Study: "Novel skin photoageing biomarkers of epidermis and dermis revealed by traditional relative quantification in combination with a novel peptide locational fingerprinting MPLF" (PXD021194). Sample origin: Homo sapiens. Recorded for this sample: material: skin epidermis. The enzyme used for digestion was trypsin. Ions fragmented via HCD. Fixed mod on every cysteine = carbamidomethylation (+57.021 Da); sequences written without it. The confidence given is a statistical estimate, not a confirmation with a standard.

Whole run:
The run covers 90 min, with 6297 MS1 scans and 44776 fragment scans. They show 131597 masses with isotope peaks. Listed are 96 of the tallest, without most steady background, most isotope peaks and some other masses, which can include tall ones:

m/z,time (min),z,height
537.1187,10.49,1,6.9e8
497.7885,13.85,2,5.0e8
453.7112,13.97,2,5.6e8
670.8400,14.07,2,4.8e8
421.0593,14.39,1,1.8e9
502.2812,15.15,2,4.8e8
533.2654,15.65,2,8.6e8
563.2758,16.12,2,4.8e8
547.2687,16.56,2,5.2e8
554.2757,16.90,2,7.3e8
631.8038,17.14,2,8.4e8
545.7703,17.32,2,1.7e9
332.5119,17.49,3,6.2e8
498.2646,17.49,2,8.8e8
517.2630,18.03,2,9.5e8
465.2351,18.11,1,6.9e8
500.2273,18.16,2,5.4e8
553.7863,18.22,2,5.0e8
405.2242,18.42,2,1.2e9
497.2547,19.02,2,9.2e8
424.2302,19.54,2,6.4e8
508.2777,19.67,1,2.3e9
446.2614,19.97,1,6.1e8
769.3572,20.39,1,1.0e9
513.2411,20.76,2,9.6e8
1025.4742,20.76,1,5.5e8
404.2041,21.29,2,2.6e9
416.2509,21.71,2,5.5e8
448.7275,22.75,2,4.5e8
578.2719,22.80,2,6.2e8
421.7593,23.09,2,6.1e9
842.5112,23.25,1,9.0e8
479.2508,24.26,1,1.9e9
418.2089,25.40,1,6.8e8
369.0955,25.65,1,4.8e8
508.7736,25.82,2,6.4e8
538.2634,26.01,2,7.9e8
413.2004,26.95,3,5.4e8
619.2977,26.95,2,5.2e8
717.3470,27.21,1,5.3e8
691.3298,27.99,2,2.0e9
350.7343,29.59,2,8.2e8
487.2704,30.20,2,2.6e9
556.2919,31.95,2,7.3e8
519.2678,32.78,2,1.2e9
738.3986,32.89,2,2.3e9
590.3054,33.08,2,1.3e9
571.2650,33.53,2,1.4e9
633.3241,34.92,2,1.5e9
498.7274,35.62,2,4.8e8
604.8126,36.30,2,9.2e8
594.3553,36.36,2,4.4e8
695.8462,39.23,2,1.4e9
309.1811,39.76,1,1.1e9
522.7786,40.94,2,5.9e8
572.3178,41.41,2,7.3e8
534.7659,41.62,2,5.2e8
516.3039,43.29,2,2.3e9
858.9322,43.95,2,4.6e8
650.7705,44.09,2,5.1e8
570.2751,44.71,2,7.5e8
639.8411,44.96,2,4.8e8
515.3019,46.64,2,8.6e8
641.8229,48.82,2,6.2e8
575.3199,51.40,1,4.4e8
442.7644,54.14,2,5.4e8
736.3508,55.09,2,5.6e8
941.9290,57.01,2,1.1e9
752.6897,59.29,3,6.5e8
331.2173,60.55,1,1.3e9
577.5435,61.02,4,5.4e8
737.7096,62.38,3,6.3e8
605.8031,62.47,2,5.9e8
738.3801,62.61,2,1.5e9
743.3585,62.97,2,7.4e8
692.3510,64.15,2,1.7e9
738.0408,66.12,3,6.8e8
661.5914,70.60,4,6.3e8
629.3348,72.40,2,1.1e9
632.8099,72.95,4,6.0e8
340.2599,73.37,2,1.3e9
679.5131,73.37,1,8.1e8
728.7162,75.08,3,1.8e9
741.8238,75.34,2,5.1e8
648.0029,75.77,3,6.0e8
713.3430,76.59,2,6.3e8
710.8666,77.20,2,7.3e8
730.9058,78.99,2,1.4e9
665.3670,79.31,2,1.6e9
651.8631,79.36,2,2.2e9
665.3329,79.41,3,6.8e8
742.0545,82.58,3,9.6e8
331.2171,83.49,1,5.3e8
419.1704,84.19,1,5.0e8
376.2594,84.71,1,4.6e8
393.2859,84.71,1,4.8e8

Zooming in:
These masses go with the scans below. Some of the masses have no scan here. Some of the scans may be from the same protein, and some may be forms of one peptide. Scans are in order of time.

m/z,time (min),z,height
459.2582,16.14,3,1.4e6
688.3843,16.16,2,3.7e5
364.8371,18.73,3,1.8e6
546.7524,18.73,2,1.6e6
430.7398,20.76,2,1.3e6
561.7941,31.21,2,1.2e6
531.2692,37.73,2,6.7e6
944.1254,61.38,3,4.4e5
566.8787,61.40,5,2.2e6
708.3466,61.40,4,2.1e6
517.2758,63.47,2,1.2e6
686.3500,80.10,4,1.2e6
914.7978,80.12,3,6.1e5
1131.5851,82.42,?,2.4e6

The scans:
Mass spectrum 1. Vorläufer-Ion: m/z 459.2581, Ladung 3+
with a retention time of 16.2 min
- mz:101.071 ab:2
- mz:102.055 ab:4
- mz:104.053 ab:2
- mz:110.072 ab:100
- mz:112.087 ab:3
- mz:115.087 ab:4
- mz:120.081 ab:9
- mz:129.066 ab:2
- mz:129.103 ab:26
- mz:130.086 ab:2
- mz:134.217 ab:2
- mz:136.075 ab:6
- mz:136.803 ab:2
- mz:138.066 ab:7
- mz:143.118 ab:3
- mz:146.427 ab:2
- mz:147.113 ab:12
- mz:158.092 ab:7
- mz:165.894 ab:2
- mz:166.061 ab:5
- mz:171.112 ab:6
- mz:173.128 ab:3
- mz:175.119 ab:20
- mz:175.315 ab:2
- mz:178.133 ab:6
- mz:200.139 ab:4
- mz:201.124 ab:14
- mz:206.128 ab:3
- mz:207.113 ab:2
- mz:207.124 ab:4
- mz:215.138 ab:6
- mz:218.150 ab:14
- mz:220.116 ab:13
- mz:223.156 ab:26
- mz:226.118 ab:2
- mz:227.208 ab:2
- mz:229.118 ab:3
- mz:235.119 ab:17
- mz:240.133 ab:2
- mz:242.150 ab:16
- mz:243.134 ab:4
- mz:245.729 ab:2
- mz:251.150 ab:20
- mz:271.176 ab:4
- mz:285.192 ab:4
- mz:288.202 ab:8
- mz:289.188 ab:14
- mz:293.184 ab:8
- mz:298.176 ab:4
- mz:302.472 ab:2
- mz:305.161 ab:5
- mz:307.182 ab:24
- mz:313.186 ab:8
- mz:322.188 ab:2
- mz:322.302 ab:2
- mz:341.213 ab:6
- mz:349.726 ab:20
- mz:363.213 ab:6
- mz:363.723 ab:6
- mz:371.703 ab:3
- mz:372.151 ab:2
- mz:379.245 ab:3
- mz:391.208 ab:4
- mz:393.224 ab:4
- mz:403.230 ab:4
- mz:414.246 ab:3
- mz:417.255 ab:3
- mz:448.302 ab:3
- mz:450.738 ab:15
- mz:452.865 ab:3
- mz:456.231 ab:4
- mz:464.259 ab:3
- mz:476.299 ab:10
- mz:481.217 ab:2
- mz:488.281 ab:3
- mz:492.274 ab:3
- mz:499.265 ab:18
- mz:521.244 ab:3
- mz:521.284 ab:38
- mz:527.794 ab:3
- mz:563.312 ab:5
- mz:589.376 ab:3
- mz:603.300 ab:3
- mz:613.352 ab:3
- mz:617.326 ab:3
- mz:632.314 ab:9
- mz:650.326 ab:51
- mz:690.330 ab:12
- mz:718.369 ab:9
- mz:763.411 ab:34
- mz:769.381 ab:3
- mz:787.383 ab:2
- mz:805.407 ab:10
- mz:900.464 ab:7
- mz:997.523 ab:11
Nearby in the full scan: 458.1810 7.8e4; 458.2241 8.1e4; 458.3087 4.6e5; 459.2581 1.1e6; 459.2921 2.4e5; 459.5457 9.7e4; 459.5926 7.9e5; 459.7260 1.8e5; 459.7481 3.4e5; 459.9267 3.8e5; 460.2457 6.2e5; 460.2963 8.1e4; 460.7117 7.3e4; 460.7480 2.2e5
Putative peptide: HLKPHLEGAAFR
Posterior probability: 0.99
Source protein: Tripartite motif-containing protein 29 (TRIM29, Q14134)
What each peak is: y(1) +R at 175.119 | y(2) +F at 322.188 | y(3) +A at 393.224 | y(4) +A at 464.259 | y(5) +G at 521.284 | y(6) +E at 650.326 | y(7) +L at 763.411 | y(8) +H at 900.464 | y(8)++ at 450.738 | y(9) +P at 997.523 | y(9)++ at 499.265 | y(10)++ +K at 563.312 | b(2) +HL at 251.150 | b(3) +K at 379.245 | b(4) +P at 476.299 | b(5) +H at 613.352 | b(5)++ at 307.182 | b(6)++ +L at 363.723 | b(9)++ +EGA at 492.274 | b(10)++ +A at 527.794 | y(1)-NH3 at 158.092 | y(2)-NH3 at 305.161 | y(6)-H2O at 632.314 | b(5)-H2O++ at 298.176 | a(2) at 223.156 | a(4) at 448.302 | int(GA-CO) at 101.071 | int(GA) at 129.066 | int(PH-CO) at 207.124 | int(LE-CO) at 215.138 | int(PH) at 235.119 | int(LE) at 243.134 | int(KPH) at 363.213 | immonium E at 102.055 | immonium H at 110.072 | immonium R-NH3 at 112.087 | immonium F at 120.081

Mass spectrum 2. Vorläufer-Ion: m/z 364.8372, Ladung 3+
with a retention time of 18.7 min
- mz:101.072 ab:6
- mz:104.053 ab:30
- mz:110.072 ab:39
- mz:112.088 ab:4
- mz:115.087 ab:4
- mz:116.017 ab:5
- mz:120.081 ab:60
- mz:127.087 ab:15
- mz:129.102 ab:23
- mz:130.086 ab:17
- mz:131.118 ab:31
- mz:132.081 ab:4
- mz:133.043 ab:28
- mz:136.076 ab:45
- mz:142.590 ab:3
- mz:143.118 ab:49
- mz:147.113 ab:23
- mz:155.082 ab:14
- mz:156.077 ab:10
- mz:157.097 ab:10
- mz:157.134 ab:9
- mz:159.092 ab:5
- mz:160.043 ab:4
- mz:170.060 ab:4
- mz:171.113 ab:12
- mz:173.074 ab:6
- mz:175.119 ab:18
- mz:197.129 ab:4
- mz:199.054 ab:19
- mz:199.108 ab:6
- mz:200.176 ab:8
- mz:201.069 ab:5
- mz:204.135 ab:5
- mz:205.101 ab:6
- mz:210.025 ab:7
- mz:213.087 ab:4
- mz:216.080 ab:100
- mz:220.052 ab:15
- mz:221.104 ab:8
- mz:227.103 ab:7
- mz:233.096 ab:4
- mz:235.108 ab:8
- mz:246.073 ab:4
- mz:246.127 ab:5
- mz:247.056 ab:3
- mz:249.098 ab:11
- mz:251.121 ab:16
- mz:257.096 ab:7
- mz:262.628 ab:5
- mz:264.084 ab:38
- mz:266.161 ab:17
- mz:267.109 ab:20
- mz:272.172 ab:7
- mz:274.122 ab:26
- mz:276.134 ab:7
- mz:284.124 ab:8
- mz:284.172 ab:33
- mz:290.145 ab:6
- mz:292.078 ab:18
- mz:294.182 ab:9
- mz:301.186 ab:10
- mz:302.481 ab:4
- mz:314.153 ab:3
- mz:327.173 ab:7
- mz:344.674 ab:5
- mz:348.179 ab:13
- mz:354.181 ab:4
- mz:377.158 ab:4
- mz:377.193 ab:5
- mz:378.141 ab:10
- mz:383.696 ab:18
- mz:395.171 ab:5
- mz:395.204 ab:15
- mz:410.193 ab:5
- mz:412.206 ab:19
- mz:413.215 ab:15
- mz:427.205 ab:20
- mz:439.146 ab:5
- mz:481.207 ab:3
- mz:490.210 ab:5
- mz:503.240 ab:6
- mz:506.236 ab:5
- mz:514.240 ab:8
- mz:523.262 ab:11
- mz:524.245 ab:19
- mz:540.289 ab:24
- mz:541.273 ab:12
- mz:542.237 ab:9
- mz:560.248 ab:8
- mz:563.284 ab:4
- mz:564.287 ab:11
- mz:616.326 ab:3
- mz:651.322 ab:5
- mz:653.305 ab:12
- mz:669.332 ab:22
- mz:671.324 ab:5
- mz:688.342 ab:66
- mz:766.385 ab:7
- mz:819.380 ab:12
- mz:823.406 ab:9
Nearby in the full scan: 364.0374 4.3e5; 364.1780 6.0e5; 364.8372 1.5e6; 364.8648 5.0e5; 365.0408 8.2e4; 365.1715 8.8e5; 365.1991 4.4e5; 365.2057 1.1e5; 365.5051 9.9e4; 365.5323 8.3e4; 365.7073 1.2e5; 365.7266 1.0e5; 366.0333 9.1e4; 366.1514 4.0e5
Putative peptide: LCMFQEHK
Posterior probability: 0.99
Source protein: Tripartite motif-containing protein 29 (TRIM29, Q14134)
What each peak is: y(1) +K at 147.113 | y(2) +H at 284.172 | y(2)++ at 142.590 | y(3) +E at 413.215 | y(4) +Q at 541.273 | y(5) +F at 688.342 | y(5)++ at 344.674 | y(6) +M at 819.380 | y(6)++ at 410.193 | y(7)++ +C at 490.210 | b(2) +LC at 274.122 | y(1)-H2O at 129.102 | y(1)-NH3 at 130.086 | y(2)-H2O at 266.161 | y(3)-H2O at 395.204 | y(4)-H2O at 523.262 | y(4)-NH3 at 524.245 | y(4)-NH3++ at 262.628 | y(7)-H2O++ at 481.207 | a(2) at 246.127 | int(CMF) at 439.146 | int(FQEH) at 542.237 | immonium Q at 101.072 | immonium M at 104.053 | immonium H at 110.072 | immonium F at 120.081 | immonium C(cam) at 133.043

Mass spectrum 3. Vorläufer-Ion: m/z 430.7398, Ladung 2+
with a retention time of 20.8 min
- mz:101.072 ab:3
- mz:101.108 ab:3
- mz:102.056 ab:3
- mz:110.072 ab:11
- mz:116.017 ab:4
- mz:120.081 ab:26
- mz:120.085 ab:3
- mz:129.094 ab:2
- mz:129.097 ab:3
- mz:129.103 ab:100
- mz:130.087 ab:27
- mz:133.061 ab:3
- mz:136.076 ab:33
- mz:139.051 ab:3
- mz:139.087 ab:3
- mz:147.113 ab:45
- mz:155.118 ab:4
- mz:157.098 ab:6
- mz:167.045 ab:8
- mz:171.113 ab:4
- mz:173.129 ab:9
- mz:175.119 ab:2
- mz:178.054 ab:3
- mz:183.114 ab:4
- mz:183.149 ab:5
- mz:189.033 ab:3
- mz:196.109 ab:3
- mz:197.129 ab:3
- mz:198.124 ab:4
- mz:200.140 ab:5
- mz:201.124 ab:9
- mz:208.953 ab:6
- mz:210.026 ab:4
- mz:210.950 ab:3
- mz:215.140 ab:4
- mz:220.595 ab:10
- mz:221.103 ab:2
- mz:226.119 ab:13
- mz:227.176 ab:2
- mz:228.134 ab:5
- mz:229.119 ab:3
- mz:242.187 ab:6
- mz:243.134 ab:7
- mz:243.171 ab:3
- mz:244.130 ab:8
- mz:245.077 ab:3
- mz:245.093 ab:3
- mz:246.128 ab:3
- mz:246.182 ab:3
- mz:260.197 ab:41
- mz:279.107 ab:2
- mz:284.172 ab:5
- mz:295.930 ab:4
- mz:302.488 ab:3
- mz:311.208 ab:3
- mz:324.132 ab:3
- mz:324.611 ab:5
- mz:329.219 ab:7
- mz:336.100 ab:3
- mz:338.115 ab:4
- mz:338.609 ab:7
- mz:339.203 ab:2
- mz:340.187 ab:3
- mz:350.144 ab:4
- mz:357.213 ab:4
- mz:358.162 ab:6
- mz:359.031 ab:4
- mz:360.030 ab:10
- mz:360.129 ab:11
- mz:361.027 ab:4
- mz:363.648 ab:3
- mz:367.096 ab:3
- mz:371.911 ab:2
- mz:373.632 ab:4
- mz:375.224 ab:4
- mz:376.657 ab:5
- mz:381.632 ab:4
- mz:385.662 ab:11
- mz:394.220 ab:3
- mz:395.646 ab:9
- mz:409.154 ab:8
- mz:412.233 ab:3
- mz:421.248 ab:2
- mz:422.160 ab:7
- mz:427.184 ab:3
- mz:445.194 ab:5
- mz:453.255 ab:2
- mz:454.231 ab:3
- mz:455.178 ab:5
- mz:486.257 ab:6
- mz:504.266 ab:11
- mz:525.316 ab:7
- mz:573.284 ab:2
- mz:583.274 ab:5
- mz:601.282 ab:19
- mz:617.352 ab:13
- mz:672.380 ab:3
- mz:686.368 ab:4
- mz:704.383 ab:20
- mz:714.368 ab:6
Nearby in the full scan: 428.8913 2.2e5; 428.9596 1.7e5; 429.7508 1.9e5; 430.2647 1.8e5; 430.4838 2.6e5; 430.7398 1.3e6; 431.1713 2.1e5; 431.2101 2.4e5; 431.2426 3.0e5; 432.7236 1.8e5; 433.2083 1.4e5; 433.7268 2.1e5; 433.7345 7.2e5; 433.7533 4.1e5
Putative peptide: IKDEDIK
Posterior probability: 0.60
Also possible: KDLEEVK, 0.05
Another sequence also explains some of the peaks.
What each peak is for the first candidate: y(1) +K at 147.113 | y(2) +I at 260.197 | y(3) +D at 375.224 | y(4) +E at 504.266 | b(2) +IK at 242.187 | b(3) +D at 357.213 | b(4) +E at 486.257 | b(5) +D at 601.282 | b(6) +I at 714.368 | y(1)-H2O at 129.103 | y(1)-NH3 at 130.087 | y(2)-NH3 at 243.171 | b(3)-H2O at 339.203 | b(3)-NH3 at 340.187 | b(5)-H2O at 583.274 | a(3) at 329.219 | a(5) at 573.284 | a(6) at 686.368 | int(EDI) at 358.162 | immonium K at 101.108 | immonium E at 102.056

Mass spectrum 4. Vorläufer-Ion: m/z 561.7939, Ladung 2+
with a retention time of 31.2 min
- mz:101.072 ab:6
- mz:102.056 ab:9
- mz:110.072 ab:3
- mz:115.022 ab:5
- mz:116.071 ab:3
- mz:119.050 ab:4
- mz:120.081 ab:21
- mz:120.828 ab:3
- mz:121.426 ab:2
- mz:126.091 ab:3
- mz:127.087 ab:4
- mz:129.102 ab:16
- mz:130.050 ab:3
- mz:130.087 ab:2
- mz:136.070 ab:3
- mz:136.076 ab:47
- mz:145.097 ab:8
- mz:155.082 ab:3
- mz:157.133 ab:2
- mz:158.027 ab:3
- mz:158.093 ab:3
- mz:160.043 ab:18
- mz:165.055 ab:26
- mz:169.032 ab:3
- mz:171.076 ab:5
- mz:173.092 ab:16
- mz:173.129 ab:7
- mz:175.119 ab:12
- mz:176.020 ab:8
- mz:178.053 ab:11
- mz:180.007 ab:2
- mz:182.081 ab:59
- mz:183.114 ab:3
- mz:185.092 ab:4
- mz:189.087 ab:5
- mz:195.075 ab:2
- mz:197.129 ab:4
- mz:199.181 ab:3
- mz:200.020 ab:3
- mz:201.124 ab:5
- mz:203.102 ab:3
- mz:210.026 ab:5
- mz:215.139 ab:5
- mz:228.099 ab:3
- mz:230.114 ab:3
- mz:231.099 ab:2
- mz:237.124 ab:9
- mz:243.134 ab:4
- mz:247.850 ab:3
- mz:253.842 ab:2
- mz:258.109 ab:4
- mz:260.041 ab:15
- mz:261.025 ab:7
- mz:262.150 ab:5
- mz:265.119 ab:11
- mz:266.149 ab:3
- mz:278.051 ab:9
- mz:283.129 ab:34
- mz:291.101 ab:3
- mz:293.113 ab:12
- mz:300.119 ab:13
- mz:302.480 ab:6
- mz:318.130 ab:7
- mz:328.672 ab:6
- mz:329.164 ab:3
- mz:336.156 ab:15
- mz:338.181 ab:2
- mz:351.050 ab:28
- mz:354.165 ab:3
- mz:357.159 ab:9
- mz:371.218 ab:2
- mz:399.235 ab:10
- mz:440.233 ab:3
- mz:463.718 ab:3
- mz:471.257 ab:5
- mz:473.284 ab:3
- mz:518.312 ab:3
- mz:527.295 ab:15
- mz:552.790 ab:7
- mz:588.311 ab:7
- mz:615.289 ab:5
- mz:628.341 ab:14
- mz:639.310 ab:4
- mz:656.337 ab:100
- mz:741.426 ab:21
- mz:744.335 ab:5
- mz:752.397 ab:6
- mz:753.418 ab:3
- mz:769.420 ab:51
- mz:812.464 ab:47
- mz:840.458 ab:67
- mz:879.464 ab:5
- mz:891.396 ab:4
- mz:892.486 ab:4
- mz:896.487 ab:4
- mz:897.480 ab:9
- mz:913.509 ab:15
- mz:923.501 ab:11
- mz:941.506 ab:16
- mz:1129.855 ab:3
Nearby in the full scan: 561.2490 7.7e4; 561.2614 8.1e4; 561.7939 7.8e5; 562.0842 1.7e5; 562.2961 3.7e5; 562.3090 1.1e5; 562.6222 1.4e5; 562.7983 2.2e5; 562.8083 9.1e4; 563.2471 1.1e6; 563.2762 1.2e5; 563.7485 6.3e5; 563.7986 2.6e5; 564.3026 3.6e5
Putative peptide: ARLEGEIATY
Posterior probability: 0.99
Source protein: Keratin, type I cuticular Ha6 (KRT36, O76013) (or a close relative)
What each peak is: y(1) +Y at 182.081 | y(2) +T at 283.129 | y(3) +A at 354.165 | b(5) at 527.295 | b(6) +E at 656.337 | b(6)++ at 328.672 | b(7) +I at 769.420 | b(8) +A at 840.458 | b(9) +T at 941.506 | b(9)++ at 471.257 | y(2)-H2O at 265.119 | y(3)-H2O at 336.156 | b(6)-NH3 at 639.310 | b(7)-NH3 at 752.397 | b(9)-H2O at 923.501 | a(6) at 628.341 | a(7) at 741.426 | a(8) at 812.464 | a(9) at 913.509 | prec-H2O++ at 552.790 | int(AT-CO) at 145.097 | int(AT-H2O) at 155.082 | int(AT) at 173.092 | int(LE-CO) at 215.139 | int(LE) at 243.134 | int(RLE) at 399.235 | immonium E at 102.056 | immonium Y at 136.076

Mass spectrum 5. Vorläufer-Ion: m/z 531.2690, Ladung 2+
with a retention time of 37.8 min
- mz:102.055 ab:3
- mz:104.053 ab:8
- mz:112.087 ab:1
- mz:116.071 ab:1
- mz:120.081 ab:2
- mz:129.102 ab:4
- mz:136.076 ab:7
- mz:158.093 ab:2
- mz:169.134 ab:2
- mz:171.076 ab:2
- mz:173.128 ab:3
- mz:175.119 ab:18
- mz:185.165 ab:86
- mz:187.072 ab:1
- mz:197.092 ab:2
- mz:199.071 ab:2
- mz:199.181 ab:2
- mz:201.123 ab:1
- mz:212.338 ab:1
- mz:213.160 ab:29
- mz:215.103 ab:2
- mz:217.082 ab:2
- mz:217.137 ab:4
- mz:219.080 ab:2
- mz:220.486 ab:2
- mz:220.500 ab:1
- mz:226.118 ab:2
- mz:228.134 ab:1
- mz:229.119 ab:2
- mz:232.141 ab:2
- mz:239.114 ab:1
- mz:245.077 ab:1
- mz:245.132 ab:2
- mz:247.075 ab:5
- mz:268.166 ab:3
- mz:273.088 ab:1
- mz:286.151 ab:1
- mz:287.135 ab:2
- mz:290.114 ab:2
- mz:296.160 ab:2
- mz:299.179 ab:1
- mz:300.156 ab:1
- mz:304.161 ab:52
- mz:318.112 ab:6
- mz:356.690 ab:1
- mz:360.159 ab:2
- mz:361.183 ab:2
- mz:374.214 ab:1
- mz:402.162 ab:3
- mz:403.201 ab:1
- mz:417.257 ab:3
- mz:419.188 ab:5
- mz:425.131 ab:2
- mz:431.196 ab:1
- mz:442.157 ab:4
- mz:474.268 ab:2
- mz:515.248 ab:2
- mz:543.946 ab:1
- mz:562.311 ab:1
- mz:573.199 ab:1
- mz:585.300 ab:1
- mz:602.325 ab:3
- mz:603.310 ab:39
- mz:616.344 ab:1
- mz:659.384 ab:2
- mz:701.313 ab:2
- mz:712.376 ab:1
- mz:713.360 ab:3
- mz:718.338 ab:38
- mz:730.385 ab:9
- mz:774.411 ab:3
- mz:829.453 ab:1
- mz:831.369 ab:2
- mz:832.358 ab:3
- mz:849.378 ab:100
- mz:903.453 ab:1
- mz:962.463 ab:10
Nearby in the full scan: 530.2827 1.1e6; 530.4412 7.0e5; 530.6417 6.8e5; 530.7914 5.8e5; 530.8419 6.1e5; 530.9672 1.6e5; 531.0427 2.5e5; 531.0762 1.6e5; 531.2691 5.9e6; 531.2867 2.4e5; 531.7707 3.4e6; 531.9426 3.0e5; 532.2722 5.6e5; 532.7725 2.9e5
Putative peptide: VIMDALDER
Posterior probability: 0.99
Source protein: Tripartite motif-containing protein 29 (TRIM29, Q14134)
What each peak is: y(1) +R at 175.119 | y(2) +E at 304.161 | y(3) +D at 419.188 | y(5) +AL at 603.310 | y(6) +D at 718.338 | y(7) +M at 849.378 | y(8) +I at 962.463 | b(2) +VI at 213.160 | y(1)-NH3 at 158.093 | y(2)-H2O at 286.151 | y(2)-NH3 at 287.135 | y(3)-NH3 at 402.162 | y(4)-NH3 at 515.248 | y(5)-H2O at 585.300 | y(6)-NH3 at 701.313 | y(7)-H2O at 831.369 | y(7)-NH3 at 832.358 | a(2) at 185.165 | int(DA) at 187.072 | int(LD-CO) at 201.123 | int(DE-CO) at 217.082 | int(IM-CO) at 217.137 | int(MD-CO) at 219.080 | int(LD) at 229.119 | int(DE) at 245.077 | int(IM) at 245.132 | int(MD) at 247.075 | int(DAL) at 300.156 | int(MDA) at 318.112 | int(IMD) at 360.159 | int(IMDA) at 431.196 | immonium E at 102.055 | immonium M at 104.053 | immonium R-NH3 at 112.087

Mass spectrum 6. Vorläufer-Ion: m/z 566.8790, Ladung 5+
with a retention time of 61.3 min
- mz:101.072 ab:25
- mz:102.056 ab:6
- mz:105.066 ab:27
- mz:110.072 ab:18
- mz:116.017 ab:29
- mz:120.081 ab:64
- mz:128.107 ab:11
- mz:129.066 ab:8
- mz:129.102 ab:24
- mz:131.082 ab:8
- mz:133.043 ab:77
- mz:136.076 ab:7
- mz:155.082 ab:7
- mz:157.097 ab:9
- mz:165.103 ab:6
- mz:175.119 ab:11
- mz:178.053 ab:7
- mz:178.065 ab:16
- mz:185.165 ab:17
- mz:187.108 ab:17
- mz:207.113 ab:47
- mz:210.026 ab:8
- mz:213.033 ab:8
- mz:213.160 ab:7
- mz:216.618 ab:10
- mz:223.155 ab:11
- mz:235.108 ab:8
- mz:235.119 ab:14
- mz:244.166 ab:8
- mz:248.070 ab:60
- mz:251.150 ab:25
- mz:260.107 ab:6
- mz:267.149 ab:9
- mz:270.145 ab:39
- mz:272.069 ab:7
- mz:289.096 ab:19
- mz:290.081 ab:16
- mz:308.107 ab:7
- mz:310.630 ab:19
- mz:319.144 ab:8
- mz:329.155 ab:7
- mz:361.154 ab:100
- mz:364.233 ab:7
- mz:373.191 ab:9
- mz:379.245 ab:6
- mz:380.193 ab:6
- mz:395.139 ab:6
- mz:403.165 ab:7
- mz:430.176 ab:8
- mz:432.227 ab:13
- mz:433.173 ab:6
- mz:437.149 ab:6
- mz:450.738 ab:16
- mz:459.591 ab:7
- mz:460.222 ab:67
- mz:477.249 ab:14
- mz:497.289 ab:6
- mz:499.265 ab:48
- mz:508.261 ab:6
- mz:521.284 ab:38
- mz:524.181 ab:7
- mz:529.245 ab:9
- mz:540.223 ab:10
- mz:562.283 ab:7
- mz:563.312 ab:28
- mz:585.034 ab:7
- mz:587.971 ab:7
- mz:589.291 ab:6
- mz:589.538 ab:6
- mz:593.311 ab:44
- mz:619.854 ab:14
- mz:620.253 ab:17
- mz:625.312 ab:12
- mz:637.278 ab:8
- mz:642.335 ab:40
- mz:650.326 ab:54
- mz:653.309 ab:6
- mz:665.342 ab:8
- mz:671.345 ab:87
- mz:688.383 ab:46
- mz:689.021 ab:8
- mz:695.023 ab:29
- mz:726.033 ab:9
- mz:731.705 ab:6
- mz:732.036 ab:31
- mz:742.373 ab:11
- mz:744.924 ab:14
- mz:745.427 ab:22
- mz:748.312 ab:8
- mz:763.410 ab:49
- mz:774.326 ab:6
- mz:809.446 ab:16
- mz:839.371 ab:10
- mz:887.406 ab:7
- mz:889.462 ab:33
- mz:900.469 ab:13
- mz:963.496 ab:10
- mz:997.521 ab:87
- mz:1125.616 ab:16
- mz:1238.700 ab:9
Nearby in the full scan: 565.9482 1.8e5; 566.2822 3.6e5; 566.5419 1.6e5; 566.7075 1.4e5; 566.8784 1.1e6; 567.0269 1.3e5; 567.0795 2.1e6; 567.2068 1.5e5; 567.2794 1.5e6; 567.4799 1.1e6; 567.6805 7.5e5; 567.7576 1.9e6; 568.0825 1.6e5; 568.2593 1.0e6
Relative to scan 1, the neutral mass is about 1454.61 Da heavier. The peaks in common include scan 1's y(5), y(6), y(7), y(8), y(8)++, y(9), y(9)++ and y(10)++.
Putative peptide: SCLVCQASFCELHLKPHLEGAAFR
Posterior probability: 0.99
Source protein: Tripartite motif-containing protein 29 (TRIM29, Q14134)
What each peak is: y(1) +R at 175.119 | y(5) at 521.284 | y(6) +E at 650.326 | y(7) +L at 763.410 | y(8) +H at 900.469 | y(8)++ at 450.738 | y(9) +P at 997.521 | y(9)++ at 499.265 | y(10) +K at 1125.616 | y(10)++ at 563.312 | y(11) +L at 1238.700 | y(11)++ at 619.854 | y(12)++ +H at 688.383 | y(13)++ +L at 744.924 | y(14)++ +E at 809.446 | y(15)++ +C at 889.462 | y(15)+++ at 593.311 | y(16)+++ +F at 642.335 | y(17)+++ +S at 671.345 | y(18)+++ +A at 695.023 | b(2) +SC at 248.070 | b(3) +L at 361.154 | b(4) +V at 460.222 | b(5) +C at 620.253 | b(6) +Q at 748.312 | a(4) at 432.227 | int(GA) at 129.066 | int(LV-CO) at 185.165 | int(SF-CO) at 207.113 | int(LV) at 213.160 | int(LH-CO) at 223.155 | int(SF) at 235.108 | int(PH) at 235.119 | int(LH) at 251.150 | int(VC) at 260.107 | int(CE-H2O) at 272.069 | int(CQ) at 289.096 | int(CE) at 290.081 | int(FC) at 308.107 | int(LHL) at 364.233 | int(CLV) at 373.191 | int(HLK) at 379.245 | int(ELH) at 380.193 | int(SFC) at 395.139 | int(CEL) at 403.165 | int(FCE) at 437.149 | int(PHLE) at 477.249 | int(SFCE) at 524.181 | int(CELH) at 540.223 | immonium Q at 101.072 | immonium E at 102.056 | immonium H at 110.072 | immonium F at 120.081 | immonium C(cam) at 133.043 | y(13)++ 13C at 745.427

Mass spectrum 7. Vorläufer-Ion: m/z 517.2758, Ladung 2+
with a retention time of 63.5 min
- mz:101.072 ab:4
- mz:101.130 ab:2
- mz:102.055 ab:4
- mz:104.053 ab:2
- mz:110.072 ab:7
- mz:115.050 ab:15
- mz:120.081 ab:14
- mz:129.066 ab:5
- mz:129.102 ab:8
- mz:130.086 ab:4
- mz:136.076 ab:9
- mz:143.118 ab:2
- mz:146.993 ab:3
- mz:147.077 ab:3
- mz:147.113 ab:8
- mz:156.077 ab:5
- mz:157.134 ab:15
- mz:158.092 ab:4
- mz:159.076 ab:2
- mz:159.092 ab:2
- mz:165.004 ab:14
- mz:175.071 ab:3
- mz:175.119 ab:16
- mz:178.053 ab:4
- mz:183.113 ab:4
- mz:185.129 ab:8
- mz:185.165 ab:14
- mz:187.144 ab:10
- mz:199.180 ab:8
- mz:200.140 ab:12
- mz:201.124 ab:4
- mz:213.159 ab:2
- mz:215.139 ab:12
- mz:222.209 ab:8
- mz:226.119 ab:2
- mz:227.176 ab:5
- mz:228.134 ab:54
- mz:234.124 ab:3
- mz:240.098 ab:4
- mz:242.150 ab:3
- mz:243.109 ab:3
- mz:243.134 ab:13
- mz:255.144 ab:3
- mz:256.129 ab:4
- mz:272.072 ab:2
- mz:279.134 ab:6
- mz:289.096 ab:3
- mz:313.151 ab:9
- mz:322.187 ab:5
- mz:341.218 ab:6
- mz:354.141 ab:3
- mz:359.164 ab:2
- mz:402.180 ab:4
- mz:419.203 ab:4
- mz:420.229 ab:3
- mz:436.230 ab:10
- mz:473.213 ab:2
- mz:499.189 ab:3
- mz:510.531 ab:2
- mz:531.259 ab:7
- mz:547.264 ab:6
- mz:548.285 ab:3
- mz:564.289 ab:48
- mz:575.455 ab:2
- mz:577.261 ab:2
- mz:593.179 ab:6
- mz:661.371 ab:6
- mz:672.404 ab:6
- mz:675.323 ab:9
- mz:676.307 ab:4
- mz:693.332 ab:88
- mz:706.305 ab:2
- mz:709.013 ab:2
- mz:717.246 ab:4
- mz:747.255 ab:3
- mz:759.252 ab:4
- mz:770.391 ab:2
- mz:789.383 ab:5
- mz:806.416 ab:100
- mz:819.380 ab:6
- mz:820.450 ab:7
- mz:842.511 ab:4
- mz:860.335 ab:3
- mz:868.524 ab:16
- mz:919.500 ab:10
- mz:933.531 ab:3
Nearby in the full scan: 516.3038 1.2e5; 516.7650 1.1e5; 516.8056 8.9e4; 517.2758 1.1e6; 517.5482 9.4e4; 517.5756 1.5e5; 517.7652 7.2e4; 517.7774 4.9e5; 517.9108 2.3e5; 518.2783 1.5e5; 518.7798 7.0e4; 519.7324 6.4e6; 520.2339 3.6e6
Putative peptide: [Carbamyl]-AILEQNFR
Posterior probability: 0.85
Source protein: Tripartite motif-containing protein 29 (TRIM29, Q14134)
What each peak is: y(1) +R at 175.119 | y(2) +F at 322.187 | y(3) +N at 436.230 | y(4) +Q at 564.289 | y(5) +E at 693.332 | y(6) +L at 806.416 | y(7) +I at 919.500 | b(1) +[Carbamyl]-A at 115.050 | b(2) +I at 228.134 | b(3) +L at 341.218 | y(1)-NH3 at 158.092 | y(3)-NH3 at 419.203 | y(4)-NH3 at 547.264 | y(5)-H2O at 675.323 | y(5)-NH3 at 676.307 | y(6)-NH3 at 789.383 | a(2) at 200.140 | int(IL-CO) at 199.180 | int(LE-CO) at 215.139 | int(IL) at 227.176 | int(QN) at 243.109 | int(LE) at 243.134 | immonium Q at 101.072 | immonium E at 102.055 | immonium F at 120.081

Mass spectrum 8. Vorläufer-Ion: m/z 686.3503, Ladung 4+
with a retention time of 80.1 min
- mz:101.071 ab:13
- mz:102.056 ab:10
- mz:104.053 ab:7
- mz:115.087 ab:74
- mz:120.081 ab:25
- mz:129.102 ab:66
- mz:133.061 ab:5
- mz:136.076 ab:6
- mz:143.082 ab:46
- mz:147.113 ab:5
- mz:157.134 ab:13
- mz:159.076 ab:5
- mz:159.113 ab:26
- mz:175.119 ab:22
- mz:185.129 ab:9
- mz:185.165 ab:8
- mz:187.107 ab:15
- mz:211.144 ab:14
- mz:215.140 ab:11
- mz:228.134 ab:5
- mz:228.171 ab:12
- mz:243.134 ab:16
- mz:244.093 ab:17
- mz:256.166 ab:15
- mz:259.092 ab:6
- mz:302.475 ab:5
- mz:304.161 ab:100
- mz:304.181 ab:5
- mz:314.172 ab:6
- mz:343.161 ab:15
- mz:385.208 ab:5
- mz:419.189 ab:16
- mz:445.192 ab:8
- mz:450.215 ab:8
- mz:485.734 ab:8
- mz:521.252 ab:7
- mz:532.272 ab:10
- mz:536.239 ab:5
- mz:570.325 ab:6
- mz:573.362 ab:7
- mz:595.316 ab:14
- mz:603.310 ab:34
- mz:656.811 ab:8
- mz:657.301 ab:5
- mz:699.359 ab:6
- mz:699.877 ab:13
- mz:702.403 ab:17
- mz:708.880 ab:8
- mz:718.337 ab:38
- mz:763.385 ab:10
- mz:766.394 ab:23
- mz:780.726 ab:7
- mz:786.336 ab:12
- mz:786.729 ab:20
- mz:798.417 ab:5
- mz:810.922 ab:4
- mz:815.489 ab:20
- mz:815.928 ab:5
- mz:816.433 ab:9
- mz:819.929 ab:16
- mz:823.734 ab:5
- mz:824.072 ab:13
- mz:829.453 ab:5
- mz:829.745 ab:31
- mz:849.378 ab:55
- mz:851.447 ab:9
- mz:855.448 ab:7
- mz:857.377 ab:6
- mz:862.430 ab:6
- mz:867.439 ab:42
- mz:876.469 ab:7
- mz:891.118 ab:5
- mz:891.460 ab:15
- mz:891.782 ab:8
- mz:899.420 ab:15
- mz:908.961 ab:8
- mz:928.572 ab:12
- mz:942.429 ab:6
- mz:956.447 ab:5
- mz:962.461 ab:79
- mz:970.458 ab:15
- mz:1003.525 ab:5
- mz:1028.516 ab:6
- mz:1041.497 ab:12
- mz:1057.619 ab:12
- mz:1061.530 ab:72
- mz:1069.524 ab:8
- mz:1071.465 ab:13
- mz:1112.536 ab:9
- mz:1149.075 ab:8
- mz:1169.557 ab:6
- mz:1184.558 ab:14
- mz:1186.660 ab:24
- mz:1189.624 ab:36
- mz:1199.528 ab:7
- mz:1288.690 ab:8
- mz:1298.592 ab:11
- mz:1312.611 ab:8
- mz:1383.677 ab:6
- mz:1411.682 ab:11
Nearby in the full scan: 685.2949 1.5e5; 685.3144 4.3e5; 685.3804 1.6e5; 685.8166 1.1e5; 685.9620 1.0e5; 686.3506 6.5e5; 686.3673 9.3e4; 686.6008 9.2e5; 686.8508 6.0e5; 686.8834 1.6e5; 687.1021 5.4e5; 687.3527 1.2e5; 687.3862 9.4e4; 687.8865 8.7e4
Compared with scan 5, this peptide measures about 1680.85 Da heavier. Recurring here: that scan's y(1), y(2), y(3), y(5), y(6), y(7) and y(8).
Putative peptide: AALEQREQDAVDQVKVIMDALDER
Posterior probability: 0.99
Source protein: Tripartite motif-containing protein 29 (TRIM29, Q14134)
What each peak is: y(1) +R at 175.119 | y(2) +E at 304.161 | y(3) +D at 419.189 | y(4) +L at 532.272 | y(5) +A at 603.310 | y(6) +D at 718.337 | y(7) +M at 849.378 | y(8) +I at 962.461 | y(9) +V at 1061.530 | y(10) +K at 1189.624 | y(10)++ at 595.316 | y(11) +V at 1288.690 | y(12)++ +Q at 708.880 | y(13)++ +D at 766.394 | y(14)++ +V at 815.928 | y(15)++ +A at 851.447 | y(16)++ +D at 908.961 | y(20)+++ at 786.729 | y(21)+++ +E at 829.745 | y(22)+++ +L at 867.439 | y(23)+++ +A at 891.118 | b(2) +AA at 143.082 | b(3) +L at 256.166 | b(4) +E at 385.208 | b(7) +QRE at 798.417 | b(9) +QD at 1041.497 | b(9)++ at 521.252 | b(10) +A at 1112.536 | y(12)-H2O++ at 699.877 | a(2) at 115.087 | a(3) at 228.171 | int(AL-CO) at 157.134 | int(AL) at 185.129 | int(LE-CO) at 215.140 | int(QV) at 228.134 | int(LE) at 243.134 | int(QD) at 244.093 | int(ALE) at 314.172 | int(VDQ) at 343.161 | immonium Q at 101.071 | immonium E at 102.056 | immonium M at 104.053 | y(14)++ 13C at 816.433

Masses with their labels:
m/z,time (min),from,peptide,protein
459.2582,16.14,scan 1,HLKPHLEGAAFR,TRIM29
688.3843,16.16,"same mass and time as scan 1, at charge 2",HLKPHLEGAAFR,TRIM29
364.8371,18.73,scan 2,LCMFQEHK,TRIM29
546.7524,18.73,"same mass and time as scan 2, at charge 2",LCMFQEHK,TRIM29
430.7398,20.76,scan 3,IKDEDIK (uncertain),-
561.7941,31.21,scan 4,ARLEGEIATY,KRT36 (or a close relative)
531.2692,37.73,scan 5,VIMDALDER,TRIM29
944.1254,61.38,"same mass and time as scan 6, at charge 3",SCLVCQASFCELHLKPHLEGAAFR,TRIM29
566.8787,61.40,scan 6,SCLVCQASFCELHLKPHLEGAAFR,TRIM29
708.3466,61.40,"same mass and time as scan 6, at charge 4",SCLVCQASFCELHLKPHLEGAAFR,TRIM29
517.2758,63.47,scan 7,[Carbamyl]-AILEQNFR,TRIM29
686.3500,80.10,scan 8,AALEQREQDAVDQVKVIMDALDER,TRIM29
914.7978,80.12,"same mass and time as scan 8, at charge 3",AALEQREQDAVDQVKVIMDALDER,TRIM29
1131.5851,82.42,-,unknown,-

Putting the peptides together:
- Scans 1, 2, 5, 6, 7 and 8: 6 peptides of Tripartite motif-containing protein 29 (TRIM29, Q14134). These scans cover residues 186-209, 246-253, 308-315 and 330-353 of its 588 residues.